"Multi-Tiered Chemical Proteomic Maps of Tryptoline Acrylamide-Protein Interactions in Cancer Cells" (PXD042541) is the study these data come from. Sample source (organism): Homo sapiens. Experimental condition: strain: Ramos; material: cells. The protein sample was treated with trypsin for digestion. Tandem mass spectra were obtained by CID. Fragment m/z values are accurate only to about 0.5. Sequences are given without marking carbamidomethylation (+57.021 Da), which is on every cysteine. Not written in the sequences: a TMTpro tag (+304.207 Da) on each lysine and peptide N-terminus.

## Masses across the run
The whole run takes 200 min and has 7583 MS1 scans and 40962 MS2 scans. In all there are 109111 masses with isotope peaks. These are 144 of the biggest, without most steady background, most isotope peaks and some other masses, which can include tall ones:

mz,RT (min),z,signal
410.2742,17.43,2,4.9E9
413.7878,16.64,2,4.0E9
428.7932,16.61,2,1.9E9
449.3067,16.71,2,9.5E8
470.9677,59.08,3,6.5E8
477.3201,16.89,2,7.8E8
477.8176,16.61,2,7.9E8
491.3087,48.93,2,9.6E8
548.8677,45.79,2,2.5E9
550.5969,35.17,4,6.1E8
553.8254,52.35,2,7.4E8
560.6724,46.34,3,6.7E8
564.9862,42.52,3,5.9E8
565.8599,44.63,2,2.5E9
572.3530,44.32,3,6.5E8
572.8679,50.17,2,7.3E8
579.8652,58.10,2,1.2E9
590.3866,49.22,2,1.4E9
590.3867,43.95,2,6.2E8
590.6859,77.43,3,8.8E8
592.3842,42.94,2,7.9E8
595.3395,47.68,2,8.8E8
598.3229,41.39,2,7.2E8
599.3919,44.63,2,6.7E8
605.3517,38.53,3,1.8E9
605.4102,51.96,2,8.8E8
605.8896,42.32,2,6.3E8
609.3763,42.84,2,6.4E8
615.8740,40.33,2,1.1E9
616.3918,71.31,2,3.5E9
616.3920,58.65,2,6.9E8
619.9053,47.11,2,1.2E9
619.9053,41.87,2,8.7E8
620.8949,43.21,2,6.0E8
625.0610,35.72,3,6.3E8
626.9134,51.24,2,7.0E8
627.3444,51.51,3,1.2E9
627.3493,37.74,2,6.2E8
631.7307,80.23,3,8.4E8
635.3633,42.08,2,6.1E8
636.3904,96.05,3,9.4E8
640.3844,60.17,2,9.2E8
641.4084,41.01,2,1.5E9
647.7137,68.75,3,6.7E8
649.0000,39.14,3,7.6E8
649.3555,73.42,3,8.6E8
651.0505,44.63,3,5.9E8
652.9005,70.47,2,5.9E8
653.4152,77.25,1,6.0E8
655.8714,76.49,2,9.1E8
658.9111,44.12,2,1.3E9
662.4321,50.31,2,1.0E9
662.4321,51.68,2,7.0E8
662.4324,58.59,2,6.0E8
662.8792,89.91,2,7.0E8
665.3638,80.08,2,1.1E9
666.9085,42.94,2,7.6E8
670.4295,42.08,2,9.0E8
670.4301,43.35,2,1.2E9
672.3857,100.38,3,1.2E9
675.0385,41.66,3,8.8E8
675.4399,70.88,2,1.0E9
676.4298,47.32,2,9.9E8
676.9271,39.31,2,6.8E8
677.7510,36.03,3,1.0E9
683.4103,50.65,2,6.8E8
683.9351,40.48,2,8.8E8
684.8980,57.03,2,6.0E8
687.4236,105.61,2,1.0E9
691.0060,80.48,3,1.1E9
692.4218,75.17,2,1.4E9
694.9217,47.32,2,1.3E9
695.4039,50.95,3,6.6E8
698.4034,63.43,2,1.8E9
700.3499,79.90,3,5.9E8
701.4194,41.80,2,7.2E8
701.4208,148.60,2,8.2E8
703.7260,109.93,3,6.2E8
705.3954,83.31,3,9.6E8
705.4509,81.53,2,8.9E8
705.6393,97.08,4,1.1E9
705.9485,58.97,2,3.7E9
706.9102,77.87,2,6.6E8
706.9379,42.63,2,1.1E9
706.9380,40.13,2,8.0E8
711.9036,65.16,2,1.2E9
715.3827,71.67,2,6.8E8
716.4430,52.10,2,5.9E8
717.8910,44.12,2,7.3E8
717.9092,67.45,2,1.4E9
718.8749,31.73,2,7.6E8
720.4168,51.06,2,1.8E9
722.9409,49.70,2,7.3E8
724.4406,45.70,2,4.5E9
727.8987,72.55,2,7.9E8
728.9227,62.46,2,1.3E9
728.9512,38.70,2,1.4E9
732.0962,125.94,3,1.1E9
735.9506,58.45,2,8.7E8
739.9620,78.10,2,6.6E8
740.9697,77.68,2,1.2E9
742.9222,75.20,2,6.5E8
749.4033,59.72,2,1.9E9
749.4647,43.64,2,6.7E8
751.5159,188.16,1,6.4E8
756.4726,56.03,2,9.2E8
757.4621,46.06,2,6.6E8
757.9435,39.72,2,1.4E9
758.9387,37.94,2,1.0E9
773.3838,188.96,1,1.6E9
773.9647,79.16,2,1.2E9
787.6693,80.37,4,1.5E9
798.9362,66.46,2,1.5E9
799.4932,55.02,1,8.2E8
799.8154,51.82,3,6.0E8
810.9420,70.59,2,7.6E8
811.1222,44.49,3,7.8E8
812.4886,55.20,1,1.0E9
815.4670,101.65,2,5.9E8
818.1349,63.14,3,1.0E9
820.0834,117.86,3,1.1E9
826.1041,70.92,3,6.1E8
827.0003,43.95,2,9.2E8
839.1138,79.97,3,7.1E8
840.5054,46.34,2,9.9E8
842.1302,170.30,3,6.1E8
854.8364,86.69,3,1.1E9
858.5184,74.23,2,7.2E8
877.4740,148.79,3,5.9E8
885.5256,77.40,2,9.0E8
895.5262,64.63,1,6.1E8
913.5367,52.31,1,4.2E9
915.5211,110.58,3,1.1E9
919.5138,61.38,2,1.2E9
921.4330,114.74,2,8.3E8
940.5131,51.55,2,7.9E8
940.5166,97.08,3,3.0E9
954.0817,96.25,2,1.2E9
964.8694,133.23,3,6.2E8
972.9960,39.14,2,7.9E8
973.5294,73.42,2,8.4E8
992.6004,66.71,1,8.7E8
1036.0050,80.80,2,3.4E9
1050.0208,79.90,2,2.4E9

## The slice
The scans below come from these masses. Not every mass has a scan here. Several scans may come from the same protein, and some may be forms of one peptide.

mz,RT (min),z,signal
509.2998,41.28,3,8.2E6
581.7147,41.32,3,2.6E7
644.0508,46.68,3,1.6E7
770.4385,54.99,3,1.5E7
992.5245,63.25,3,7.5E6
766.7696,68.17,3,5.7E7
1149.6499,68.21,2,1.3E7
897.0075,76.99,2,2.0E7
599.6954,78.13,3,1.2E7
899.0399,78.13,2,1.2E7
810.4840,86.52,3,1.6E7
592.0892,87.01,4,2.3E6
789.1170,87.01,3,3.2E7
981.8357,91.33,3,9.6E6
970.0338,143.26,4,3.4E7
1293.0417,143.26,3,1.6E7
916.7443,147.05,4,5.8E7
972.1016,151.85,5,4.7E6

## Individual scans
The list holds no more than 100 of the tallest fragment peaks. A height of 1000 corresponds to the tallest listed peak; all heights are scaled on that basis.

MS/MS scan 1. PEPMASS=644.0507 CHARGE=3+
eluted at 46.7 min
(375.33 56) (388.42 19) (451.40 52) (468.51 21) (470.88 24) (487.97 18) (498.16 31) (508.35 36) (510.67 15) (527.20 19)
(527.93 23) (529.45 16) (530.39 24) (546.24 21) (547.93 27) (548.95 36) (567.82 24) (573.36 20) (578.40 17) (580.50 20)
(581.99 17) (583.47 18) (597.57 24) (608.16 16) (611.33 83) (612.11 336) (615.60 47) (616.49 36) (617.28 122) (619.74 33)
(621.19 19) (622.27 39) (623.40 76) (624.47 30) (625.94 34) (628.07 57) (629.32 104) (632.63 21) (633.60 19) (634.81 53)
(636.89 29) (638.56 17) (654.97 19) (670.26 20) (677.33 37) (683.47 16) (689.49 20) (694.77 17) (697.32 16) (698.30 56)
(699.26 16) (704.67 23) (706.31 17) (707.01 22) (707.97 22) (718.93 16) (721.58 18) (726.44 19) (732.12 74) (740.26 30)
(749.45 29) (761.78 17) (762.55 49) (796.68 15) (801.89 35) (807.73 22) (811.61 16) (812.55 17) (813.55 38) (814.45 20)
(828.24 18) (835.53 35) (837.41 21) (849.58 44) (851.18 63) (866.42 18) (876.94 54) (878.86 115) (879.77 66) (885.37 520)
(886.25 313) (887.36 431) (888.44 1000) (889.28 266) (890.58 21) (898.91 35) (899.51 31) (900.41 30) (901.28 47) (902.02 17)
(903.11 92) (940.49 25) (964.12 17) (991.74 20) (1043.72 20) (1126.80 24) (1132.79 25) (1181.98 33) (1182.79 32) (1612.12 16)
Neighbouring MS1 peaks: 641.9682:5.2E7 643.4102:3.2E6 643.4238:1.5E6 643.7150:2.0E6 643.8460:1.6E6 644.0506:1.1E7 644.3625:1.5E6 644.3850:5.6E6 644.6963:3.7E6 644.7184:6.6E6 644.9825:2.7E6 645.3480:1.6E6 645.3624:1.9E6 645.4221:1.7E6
Peak labels:
617.28 y8++
698.30 b3
699.26 b3 isotope
732.12 y10++
749.45 y4
878.86 b10++
Proposed peptide: YTELQLEAAKR (good, 90%)

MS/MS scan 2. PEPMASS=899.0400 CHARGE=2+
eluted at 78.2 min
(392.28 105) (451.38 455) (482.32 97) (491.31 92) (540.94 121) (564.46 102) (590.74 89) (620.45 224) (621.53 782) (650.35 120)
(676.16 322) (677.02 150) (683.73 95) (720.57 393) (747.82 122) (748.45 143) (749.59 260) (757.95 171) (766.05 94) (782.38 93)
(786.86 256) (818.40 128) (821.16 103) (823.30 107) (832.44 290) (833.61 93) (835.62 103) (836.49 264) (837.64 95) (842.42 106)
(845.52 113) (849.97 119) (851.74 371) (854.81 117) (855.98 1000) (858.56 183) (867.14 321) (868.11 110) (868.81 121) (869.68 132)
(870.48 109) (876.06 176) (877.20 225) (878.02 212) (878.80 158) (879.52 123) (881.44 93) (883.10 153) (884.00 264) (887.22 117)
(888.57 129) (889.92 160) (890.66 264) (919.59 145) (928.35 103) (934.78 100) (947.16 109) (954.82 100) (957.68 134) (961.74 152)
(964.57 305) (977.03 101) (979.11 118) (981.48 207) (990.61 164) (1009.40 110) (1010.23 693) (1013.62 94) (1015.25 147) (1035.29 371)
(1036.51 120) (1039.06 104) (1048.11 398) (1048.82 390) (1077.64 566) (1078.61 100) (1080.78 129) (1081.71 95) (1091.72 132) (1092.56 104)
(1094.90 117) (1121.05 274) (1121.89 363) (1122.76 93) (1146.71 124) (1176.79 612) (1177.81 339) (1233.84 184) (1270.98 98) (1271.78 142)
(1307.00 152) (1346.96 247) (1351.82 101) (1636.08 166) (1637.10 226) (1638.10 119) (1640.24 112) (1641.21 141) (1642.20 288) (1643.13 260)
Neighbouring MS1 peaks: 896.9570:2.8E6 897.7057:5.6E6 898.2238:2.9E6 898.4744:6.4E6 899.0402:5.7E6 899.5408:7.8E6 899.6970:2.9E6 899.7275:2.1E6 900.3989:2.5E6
Peak labels:
392.28 b1
451.38 y1
491.31 b2
564.46 y2
620.45 b3
621.53 y3
720.57 y4
749.59 b4
818.40 b5-H2O
833.61 y5
836.49 b5
837.64 b5 isotope
890.66 y6
961.74 y7
964.57 b7
1048.82 y8
1077.64 b8
1078.61 b8 isotope
1176.79 b9
1177.81 y9
1233.84 b10
1346.96 b11
Proposed peptide: SVEESAGLVGLK (firm, 99%)

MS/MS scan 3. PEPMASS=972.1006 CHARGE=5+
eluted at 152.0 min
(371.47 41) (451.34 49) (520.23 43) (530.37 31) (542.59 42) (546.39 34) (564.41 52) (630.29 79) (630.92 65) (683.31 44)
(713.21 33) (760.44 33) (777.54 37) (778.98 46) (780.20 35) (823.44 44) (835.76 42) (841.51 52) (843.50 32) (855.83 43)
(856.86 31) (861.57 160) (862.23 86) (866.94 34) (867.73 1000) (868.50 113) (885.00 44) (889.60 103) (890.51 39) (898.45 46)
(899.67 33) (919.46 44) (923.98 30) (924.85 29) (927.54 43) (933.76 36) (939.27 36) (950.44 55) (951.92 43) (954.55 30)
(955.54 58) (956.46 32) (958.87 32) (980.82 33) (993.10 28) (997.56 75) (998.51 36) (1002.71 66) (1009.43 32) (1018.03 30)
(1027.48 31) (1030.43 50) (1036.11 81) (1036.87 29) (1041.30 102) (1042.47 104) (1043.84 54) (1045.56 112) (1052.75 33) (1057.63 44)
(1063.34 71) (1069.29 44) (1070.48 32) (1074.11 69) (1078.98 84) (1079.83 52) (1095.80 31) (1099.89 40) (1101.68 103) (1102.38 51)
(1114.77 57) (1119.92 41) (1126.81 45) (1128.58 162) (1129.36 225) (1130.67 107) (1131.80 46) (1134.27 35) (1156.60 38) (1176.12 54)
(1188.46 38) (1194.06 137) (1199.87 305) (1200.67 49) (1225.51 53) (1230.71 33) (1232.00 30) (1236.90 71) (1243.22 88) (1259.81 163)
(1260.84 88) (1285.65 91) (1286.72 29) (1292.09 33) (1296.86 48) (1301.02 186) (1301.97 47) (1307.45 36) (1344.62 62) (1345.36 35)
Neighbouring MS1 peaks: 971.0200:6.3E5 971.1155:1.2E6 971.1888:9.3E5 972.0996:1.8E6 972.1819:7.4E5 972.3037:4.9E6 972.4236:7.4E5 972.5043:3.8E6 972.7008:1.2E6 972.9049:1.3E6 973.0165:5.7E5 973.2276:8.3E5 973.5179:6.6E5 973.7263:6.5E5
Peak labels:
520.23 y4
546.39 b2
683.31 y5
760.44 b4
841.51 y7
867.73 y21+++
889.60 b5
890.51 b5 isotope
898.45 y8
955.54 y9
956.46 y9 isotope
1002.71 b6
1036.11 y19++
1042.47 y10
1130.67 b7
1131.80 b7 isotope
1156.60 y11
1199.87 y31+++
1259.81 b8
1260.84 b8 isotope
1285.65 y33+++
1301.02 y21++
Proposed peptide: LQLTELQEPAELVESDGVPKPSFWPTAQNSGGSAYSEER as its M+1 isotope (speculative, 30%); or LQLTELQEPAELVESDGVPKPSFWPTAQ(+0.98)NSGGSAYSEER (speculative, 30%); or LQLTELQEPAELVESDGVPKPSFWPTAQN(+0.98)SGGSAYSEER (speculative, 25%); or anything else (speculative, 15%)

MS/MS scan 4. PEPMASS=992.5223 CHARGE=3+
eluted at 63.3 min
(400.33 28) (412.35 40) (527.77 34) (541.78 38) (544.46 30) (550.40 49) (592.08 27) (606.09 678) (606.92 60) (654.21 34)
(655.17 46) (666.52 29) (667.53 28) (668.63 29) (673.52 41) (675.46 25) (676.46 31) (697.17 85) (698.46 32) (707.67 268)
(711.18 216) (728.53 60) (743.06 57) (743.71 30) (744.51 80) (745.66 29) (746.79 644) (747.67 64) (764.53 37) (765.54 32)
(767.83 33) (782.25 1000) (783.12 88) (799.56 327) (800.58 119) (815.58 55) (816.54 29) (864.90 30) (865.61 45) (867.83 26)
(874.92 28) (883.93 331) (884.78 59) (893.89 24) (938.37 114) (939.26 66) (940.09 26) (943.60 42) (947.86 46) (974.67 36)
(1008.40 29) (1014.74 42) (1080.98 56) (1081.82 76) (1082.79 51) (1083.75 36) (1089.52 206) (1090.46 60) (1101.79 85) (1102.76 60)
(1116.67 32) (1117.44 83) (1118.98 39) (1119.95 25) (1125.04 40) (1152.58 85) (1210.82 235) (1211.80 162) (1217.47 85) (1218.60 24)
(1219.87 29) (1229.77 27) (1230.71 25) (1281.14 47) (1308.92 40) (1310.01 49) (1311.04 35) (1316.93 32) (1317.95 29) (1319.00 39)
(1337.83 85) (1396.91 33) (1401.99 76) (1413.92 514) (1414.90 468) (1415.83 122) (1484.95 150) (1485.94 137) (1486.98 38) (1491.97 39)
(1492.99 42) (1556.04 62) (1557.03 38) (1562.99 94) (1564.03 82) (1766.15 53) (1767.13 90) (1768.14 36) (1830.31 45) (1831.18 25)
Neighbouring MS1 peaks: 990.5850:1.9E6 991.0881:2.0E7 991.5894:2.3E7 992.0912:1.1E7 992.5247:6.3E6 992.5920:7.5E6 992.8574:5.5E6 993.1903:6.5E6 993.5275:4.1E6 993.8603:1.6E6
Peak labels:
544.46 y4
606.09 b9++
673.52 y5
707.67 y14++
711.18 b11++
728.53 b5
743.06 y15++
744.51 y6
745.66 y6 isotope
746.79 b12++
782.25 b13++
799.56 b6
800.58 b6 isotope
815.58 y7
816.54 y7 isotope
883.93 y18++
938.37 b17++
943.60 y8
947.86 y19++
1014.74 y9
1089.52 y21++
1101.79 y10
1102.76 y10 isotope
1152.58 b22++
1210.82 b9
1229.77 y12
1230.71 y12 isotope
1316.93 y13
1317.95 y13 isotope
1413.92 y14
1414.90 y14 isotope
1484.95 y15
1485.94 y15 isotope
1491.97 b12
1492.99 b12 isotope
1556.04 y16
1557.03 y16 isotope
1562.99 b13
1564.03 b13 isotope
1766.15 y18
Proposed peptide: AHSGAAPWQPLAAPSGASAQAAEQLQR (firm, 99%)

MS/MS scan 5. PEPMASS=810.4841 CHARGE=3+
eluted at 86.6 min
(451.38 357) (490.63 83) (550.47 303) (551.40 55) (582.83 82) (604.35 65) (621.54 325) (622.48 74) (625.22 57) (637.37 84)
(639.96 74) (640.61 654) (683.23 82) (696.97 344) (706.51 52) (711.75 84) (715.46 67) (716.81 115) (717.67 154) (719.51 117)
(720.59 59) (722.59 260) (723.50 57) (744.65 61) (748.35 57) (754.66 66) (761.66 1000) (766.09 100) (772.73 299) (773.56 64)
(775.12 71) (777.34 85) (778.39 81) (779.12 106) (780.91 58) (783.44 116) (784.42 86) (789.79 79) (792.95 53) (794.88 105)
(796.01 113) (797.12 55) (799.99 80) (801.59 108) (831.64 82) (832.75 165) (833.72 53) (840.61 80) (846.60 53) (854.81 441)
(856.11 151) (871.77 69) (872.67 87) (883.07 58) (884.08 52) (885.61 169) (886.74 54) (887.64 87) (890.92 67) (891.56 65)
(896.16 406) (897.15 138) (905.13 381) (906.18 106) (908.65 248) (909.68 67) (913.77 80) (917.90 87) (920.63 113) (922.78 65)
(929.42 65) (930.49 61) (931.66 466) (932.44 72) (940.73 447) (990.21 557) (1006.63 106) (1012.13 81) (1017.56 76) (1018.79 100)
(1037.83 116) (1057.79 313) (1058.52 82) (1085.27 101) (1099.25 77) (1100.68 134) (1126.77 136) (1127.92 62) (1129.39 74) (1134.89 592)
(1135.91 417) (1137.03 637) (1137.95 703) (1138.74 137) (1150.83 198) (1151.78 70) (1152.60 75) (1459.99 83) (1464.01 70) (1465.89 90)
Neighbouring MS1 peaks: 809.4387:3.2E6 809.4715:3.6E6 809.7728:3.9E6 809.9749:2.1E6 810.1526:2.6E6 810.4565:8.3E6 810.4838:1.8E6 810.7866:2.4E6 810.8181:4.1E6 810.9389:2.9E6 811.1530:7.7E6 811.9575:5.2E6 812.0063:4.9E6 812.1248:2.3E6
Peak labels:
451.38 y1
490.63 b3++
550.47 y2
551.40 y2 isotope
621.54 y3
622.48 y3 isotope
640.61 b6++
696.97 b7++
722.59 y4
723.50 y4 isotope
761.66 b8++
832.75 b2-H2O
854.81 b9++
896.16 b10-H2O++
905.13 b10++
908.65 y5
909.68 y5 isotope
931.66 b11-H2O++
940.73 b11++
990.21 b12++
1006.63 y12++
1037.83 y6
1150.83 y7
1151.78 y7 isotope
Proposed peptide: LKENADLEWTAVK (firm, 99%)

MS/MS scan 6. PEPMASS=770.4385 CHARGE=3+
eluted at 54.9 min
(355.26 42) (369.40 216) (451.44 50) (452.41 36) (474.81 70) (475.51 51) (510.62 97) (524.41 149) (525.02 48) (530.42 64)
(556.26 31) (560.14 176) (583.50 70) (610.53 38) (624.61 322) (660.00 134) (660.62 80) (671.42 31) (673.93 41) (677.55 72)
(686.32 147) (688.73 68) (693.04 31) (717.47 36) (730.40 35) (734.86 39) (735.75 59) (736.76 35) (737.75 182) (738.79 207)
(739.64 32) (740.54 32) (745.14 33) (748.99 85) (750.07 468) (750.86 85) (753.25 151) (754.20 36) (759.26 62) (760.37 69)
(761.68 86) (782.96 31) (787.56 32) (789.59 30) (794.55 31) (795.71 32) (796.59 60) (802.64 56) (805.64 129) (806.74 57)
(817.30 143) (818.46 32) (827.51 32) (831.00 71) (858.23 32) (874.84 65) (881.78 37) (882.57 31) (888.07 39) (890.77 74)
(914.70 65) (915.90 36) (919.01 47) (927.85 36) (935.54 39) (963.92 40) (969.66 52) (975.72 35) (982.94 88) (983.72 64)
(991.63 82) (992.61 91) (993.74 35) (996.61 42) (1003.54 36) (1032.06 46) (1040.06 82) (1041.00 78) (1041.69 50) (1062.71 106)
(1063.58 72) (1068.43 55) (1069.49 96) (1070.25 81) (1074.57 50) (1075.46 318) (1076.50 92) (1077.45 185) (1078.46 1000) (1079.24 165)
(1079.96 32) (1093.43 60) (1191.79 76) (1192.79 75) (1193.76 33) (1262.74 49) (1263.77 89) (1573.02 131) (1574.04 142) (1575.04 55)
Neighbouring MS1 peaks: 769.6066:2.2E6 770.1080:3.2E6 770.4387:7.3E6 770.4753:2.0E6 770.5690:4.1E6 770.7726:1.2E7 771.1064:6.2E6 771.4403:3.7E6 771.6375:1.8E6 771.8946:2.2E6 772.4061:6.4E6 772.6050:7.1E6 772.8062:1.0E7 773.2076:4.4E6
Peak labels:
369.40 b1++
524.41 b4++
530.42 y5
560.14 b5++
624.61 b6++
660.00 b7++
677.55 y6
688.73 b8++
737.75 b1
738.79 y14++
753.25 b9++
805.64 y7
817.30 b10++
890.77 b11++
991.63 y9
1040.06 b14++
1062.71 y10
1063.58 y10 isotope
1068.43 b15++
1191.79 y11
1262.74 y12
1573.02 y15
1574.04 y15 isotope
Proposed peptide: KPNVAEAGEQFGQLGR (firm, 99%)

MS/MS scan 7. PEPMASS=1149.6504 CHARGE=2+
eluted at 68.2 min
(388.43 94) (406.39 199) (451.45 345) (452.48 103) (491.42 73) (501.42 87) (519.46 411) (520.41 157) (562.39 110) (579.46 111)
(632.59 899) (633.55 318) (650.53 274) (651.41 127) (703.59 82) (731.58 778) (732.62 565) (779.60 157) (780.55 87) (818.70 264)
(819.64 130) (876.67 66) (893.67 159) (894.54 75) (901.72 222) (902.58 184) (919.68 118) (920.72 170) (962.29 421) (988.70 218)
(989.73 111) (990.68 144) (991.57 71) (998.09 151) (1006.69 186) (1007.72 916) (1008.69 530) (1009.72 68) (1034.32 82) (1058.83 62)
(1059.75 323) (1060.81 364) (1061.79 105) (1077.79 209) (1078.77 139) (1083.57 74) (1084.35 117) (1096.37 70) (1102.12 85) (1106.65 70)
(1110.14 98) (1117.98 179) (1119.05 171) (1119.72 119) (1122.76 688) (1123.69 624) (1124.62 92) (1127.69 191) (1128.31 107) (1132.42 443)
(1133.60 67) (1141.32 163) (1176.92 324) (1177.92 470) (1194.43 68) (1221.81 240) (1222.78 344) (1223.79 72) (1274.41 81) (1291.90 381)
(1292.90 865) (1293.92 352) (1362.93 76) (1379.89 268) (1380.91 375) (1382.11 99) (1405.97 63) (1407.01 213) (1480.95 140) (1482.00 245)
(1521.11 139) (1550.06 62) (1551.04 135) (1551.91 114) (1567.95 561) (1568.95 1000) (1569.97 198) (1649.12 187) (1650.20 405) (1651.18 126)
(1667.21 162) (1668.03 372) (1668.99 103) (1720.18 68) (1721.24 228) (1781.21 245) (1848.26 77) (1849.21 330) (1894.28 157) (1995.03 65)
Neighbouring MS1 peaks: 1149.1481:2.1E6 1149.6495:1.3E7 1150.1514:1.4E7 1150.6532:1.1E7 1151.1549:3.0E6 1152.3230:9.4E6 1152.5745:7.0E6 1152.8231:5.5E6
Peak labels:
406.39 b1
451.45 y1
452.48 y1 isotope
491.42 a2
501.42 b2-H2O
519.46 b2
520.41 b2 isotope
579.46 y2
632.59 b3
633.55 b3 isotope
650.53 y3
651.41 y3 isotope
703.59 a4
731.58 b4
779.60 y4
780.55 y4 isotope
818.70 b5
819.64 b5 isotope
876.67 y5-NH3
893.67 y5
894.54 y5 isotope
901.72 b6-H2O
919.68 b6
988.70 b7-H2O
990.68 y6-NH3
991.57 y6-NH3 isotope
1006.69 b7
1007.72 y6
1008.69 y6 isotope
1059.75 b8-H2O
1077.79 b8
1078.77 b8 isotope
1122.76 y7
1176.92 b9
1221.81 y8
1291.90 b10
1292.90 y9
1293.92 y9 isotope
1362.93 y10-NH3
1379.89 y10
1405.97 b11
1480.95 y11
1550.06 y12-H2O
1567.95 y12
1649.12 b13
1720.18 b14
1848.26 b15
Proposed peptide: TLLVSTSAVDNNEAQK (firm, 99%)

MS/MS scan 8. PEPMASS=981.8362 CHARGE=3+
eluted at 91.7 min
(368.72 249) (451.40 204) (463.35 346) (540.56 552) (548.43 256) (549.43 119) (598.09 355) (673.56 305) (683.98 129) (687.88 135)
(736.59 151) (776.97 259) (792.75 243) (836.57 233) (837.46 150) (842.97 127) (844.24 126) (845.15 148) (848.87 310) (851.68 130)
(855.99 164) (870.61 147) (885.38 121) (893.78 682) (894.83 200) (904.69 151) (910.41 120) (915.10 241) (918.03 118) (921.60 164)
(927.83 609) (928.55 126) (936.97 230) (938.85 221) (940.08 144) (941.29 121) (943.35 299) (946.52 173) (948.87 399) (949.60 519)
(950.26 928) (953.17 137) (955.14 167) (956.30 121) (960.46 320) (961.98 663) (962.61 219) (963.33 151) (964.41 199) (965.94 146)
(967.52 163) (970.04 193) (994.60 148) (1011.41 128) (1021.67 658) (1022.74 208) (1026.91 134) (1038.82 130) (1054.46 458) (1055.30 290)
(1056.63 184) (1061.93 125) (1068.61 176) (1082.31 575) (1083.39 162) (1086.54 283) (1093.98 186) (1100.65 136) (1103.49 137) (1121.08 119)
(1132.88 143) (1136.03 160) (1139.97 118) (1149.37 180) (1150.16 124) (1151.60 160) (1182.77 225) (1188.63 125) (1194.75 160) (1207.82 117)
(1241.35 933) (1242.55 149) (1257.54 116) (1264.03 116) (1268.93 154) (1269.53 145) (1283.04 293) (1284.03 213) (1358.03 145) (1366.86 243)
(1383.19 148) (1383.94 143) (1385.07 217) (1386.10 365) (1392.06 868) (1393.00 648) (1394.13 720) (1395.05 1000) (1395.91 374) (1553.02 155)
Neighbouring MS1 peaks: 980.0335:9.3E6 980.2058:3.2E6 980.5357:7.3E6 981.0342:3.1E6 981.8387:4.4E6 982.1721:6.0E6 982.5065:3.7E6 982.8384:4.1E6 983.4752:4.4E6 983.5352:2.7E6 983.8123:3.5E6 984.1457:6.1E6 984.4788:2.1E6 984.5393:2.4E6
Peak labels:
463.35 b2
540.56 y6++
598.09 y7++
673.56 b4
736.59 y3
776.97 y10++
836.57 b5
837.46 b5 isotope
851.68 y4
893.78 b6
894.83 b6 isotope
961.98 y13++
1021.67 b7
1022.74 b7 isotope
1054.46 y15++
1100.65 b8-H2O
1194.75 y7
1241.35 y18++
1366.86 y9
1392.06 b10
1393.00 b10 isotope
1553.02 y10
Proposed peptide: GTPLYGQPSWWGDDEVDEKR (firm, 99%)

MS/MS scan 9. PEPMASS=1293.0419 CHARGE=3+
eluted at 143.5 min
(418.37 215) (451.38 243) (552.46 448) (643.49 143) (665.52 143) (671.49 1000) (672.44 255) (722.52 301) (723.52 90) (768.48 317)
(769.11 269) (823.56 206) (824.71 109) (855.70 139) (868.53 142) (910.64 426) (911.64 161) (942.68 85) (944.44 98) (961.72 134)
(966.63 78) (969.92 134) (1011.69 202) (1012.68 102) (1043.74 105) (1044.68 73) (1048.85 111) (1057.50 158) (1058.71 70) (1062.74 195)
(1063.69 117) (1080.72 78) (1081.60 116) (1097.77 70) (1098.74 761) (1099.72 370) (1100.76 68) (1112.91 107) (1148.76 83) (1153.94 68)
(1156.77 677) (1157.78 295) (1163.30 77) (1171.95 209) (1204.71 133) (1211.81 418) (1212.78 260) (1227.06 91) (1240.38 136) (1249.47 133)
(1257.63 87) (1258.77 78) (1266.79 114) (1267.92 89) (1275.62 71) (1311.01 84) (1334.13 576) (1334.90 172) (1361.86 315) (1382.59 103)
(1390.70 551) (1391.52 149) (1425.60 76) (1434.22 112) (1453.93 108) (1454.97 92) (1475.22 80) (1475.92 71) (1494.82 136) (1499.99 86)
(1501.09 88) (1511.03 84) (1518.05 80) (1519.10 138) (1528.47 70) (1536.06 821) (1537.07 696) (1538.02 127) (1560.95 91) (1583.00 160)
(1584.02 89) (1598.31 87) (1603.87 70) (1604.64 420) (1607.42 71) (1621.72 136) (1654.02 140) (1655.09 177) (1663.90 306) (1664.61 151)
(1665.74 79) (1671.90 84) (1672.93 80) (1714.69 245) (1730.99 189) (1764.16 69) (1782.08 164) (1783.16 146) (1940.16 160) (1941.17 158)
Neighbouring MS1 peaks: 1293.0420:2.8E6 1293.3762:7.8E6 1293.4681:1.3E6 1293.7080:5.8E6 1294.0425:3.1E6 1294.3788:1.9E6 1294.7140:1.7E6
Peak labels:
418.37 b1
451.38 y1
552.46 y2
643.49 a4 or b10++
665.52 y3
671.49 b4
672.44 b4 isotope
722.52 y4
723.52 y4 isotope
768.48 b5 or y12++
823.56 y5
824.71 y5 isotope
855.70 b6
910.64 y6
911.64 y6 isotope
942.68 b7
961.72 b17-H2O++
969.92 y16++
1011.69 y7
1012.68 y7 isotope
1043.74 b8
1044.68 b8 isotope
1048.85 y18++ or b19-H2O++
1057.50 b19++
1080.72 y8-H2O
1098.74 y8
1099.72 y8 isotope
1112.91 y19++
1156.77 b9
1157.78 b9 isotope
1171.95 b21++
1211.81 y9
1334.13 b24++
1390.70 b25++
1453.93 b12
1454.97 b12 isotope
1518.05 y12-H2O
1519.10 b28-H2O++
1536.06 y12
1537.07 y12 isotope
1583.00 b13
1584.02 b13 isotope
1603.87 y29++
1654.02 b14
1764.16 y14
1782.08 b15
1783.16 b15 isotope
1940.16 b17
1941.17 b17 isotope
Proposed peptide: LGPVPSSTIEPAEAQSASSDLPQVLSTSTGLTK (firm, 99%)

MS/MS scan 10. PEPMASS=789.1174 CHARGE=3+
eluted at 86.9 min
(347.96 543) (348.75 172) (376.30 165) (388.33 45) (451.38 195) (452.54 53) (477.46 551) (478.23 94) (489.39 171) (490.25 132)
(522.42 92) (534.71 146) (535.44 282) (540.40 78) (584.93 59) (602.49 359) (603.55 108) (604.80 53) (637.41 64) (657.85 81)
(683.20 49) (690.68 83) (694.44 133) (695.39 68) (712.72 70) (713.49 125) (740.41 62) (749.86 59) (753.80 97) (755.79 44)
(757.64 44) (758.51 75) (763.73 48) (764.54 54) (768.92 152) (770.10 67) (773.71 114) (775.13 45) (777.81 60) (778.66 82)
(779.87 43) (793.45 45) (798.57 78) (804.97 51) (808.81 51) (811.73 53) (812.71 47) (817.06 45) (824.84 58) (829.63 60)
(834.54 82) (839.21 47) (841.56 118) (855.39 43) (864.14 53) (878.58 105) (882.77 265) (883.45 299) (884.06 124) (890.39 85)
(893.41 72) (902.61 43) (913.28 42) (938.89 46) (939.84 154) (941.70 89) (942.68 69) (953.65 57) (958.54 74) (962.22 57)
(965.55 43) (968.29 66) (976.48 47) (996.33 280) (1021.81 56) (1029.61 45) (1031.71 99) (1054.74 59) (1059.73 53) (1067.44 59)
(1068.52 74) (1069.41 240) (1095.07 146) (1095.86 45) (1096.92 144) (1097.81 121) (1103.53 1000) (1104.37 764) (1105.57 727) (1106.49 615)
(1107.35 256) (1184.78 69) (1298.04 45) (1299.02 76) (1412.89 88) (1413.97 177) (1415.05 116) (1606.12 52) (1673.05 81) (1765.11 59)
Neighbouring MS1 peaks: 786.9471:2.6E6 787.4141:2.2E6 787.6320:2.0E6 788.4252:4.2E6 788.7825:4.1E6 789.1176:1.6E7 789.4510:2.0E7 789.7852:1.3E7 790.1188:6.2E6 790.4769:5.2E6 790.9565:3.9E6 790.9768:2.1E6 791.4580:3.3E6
Peak labels:
347.96 y3++
376.30 b1
451.38 y1
452.54 y1 isotope
477.46 y6++
489.39 b2
602.49 b3
603.55 b3 isotope
694.44 y3
695.39 y3 isotope
878.58 y5-H2O
882.77 y13++
941.70 b6
953.65 y6
1054.74 b7
1068.52 y7
1412.89 b10
Proposed peptide: ALLPLELQDDGSDSRK (firm, 99%)

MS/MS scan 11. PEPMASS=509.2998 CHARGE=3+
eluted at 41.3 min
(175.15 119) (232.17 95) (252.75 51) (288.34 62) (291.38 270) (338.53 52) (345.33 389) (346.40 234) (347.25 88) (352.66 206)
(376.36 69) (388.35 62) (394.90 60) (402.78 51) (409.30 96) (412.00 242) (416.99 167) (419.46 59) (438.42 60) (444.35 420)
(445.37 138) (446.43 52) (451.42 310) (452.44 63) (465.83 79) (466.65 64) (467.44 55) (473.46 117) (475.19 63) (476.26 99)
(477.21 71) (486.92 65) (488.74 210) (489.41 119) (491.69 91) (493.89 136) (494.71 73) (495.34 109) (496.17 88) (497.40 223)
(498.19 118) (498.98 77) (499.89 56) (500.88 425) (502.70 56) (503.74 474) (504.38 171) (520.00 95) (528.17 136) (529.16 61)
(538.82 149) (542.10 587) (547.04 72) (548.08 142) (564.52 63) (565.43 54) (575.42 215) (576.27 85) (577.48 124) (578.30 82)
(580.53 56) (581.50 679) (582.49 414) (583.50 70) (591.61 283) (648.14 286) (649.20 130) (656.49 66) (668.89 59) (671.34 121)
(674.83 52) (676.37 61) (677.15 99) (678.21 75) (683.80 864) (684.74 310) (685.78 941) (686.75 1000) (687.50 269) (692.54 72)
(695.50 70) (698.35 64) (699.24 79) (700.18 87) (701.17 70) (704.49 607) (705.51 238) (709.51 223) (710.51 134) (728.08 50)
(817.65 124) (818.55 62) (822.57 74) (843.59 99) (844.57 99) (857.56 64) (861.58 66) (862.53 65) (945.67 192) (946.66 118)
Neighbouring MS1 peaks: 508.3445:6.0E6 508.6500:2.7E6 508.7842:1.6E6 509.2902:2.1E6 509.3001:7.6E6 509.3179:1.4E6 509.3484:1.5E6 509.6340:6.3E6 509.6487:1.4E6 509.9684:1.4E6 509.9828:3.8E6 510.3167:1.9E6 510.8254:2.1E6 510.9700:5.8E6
Peak labels:
175.15 y1
232.17 y2
291.38 y5++
345.33 y3
376.36 b1
409.30 b5++
412.00 y7++
444.35 y4
445.37 y4 isotope
473.46 b6++
503.74 precursor-H2O+++
504.38 b2
542.10 b7++
575.42 b3
576.27 b3 isotope
581.50 y5
591.61 b8++
648.14 b9++
687.50 b4-NH3
704.49 b4
705.51 b4 isotope
709.51 y6
710.51 y6 isotope
817.65 b5
818.55 b5 isotope
822.57 y7
945.67 b6
946.66 b6 isotope
Proposed peptide: AQAELQHVLGR (firm, 99%)

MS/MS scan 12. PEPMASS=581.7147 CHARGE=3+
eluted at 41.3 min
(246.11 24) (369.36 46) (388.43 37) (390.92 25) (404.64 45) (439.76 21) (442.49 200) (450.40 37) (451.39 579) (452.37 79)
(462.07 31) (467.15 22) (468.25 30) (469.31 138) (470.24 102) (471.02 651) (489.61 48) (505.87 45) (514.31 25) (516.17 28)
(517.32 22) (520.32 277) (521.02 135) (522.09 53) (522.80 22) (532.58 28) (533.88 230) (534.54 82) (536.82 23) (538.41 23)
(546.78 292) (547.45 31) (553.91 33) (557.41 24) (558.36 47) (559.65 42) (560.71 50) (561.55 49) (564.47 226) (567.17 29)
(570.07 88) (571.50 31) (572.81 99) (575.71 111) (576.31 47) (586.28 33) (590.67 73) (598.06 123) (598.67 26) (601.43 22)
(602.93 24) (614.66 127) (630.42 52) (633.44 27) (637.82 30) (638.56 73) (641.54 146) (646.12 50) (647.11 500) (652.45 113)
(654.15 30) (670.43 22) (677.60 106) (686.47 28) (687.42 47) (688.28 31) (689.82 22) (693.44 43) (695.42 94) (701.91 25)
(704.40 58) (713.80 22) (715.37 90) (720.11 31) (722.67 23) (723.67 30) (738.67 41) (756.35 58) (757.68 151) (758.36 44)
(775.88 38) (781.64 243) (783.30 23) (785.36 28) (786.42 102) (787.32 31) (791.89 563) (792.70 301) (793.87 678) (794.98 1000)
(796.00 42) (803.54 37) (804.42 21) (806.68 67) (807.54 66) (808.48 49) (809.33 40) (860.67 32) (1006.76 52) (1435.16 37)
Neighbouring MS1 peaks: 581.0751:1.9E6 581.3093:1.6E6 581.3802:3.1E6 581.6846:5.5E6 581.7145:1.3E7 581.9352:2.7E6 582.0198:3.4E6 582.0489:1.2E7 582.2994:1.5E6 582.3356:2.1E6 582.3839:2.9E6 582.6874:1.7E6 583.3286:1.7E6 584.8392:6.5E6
Peak labels:
451.39 y1
452.37 y1 isotope
469.31 b3++
533.88 b4++
564.47 y2
647.11 b6++
677.60 y3
806.68 y4
1006.76 y6
Proposed peptide: KAEEILK (good, 95%)

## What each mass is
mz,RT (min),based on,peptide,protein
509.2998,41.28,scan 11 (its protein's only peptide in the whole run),AQAELQHVLGR,SMPD2 (rests on one peptide)
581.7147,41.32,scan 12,KAEEILK,CEP170 (or a close relative)
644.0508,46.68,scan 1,YTELQLEAAKR,RBM26
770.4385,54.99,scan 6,KPNVAEAGEQFGQLGR,F8A1
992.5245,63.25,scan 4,AHSGAAPWQPLAAPSGASAQAAEQLQR,IRAK1
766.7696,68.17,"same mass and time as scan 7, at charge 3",TLLVSTSAVDNNEAQK,RBM26
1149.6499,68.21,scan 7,TLLVSTSAVDNNEAQK,RBM26
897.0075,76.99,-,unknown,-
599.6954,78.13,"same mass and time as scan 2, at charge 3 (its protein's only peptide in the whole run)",SVEESAGLVGLK,FMC1 (rests on one peptide)
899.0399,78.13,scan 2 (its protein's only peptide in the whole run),SVEESAGLVGLK,FMC1 (rests on one peptide)
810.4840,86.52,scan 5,LKENADLEWTAVK,IRAK1
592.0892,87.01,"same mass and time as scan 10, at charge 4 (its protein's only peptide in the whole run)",ALLPLELQDDGSDSRK,VPS72 (rests on one peptide)
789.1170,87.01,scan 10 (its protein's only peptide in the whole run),ALLPLELQDDGSDSRK,VPS72 (rests on one peptide)
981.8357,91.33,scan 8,GTPLYGQPSWWGDDEVDEKR,CEP170
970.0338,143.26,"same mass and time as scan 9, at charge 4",LGPVPSSTIEPAEAQSASSDLPQVLSTSTGLTK,a variant or close relative of RBM26
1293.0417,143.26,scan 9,LGPVPSSTIEPAEAQSASSDLPQVLSTSTGLTK,a variant or close relative of RBM26
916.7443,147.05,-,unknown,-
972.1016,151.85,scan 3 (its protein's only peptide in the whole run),LQLTELQEPAELVESDGVPKPSFWPTAQNSGGSAYSEER as its M+1 isotope (modification uncertain),IL21R (rests on one peptide)

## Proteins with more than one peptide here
- Scans 1, 7 and 9: 3 peptides of RNA-binding protein 26 (RBM26, Q5T8P6) or of its close relatives.
- Scans 4 and 5: 2 peptides of Interleukin-1 receptor-associated kinase 1 (IRAK1, P51617). These scans cover residues 241-253 and 554-580 of its 712 residues.
- Scans 8 and 12: 2 peptides of Centrosomal protein of 170 kDa (CEP170, Q5SW79). These scans cover residues 173-192 and 811-817 of its 1584 residues. 1 of the peptides could also come from a close relative.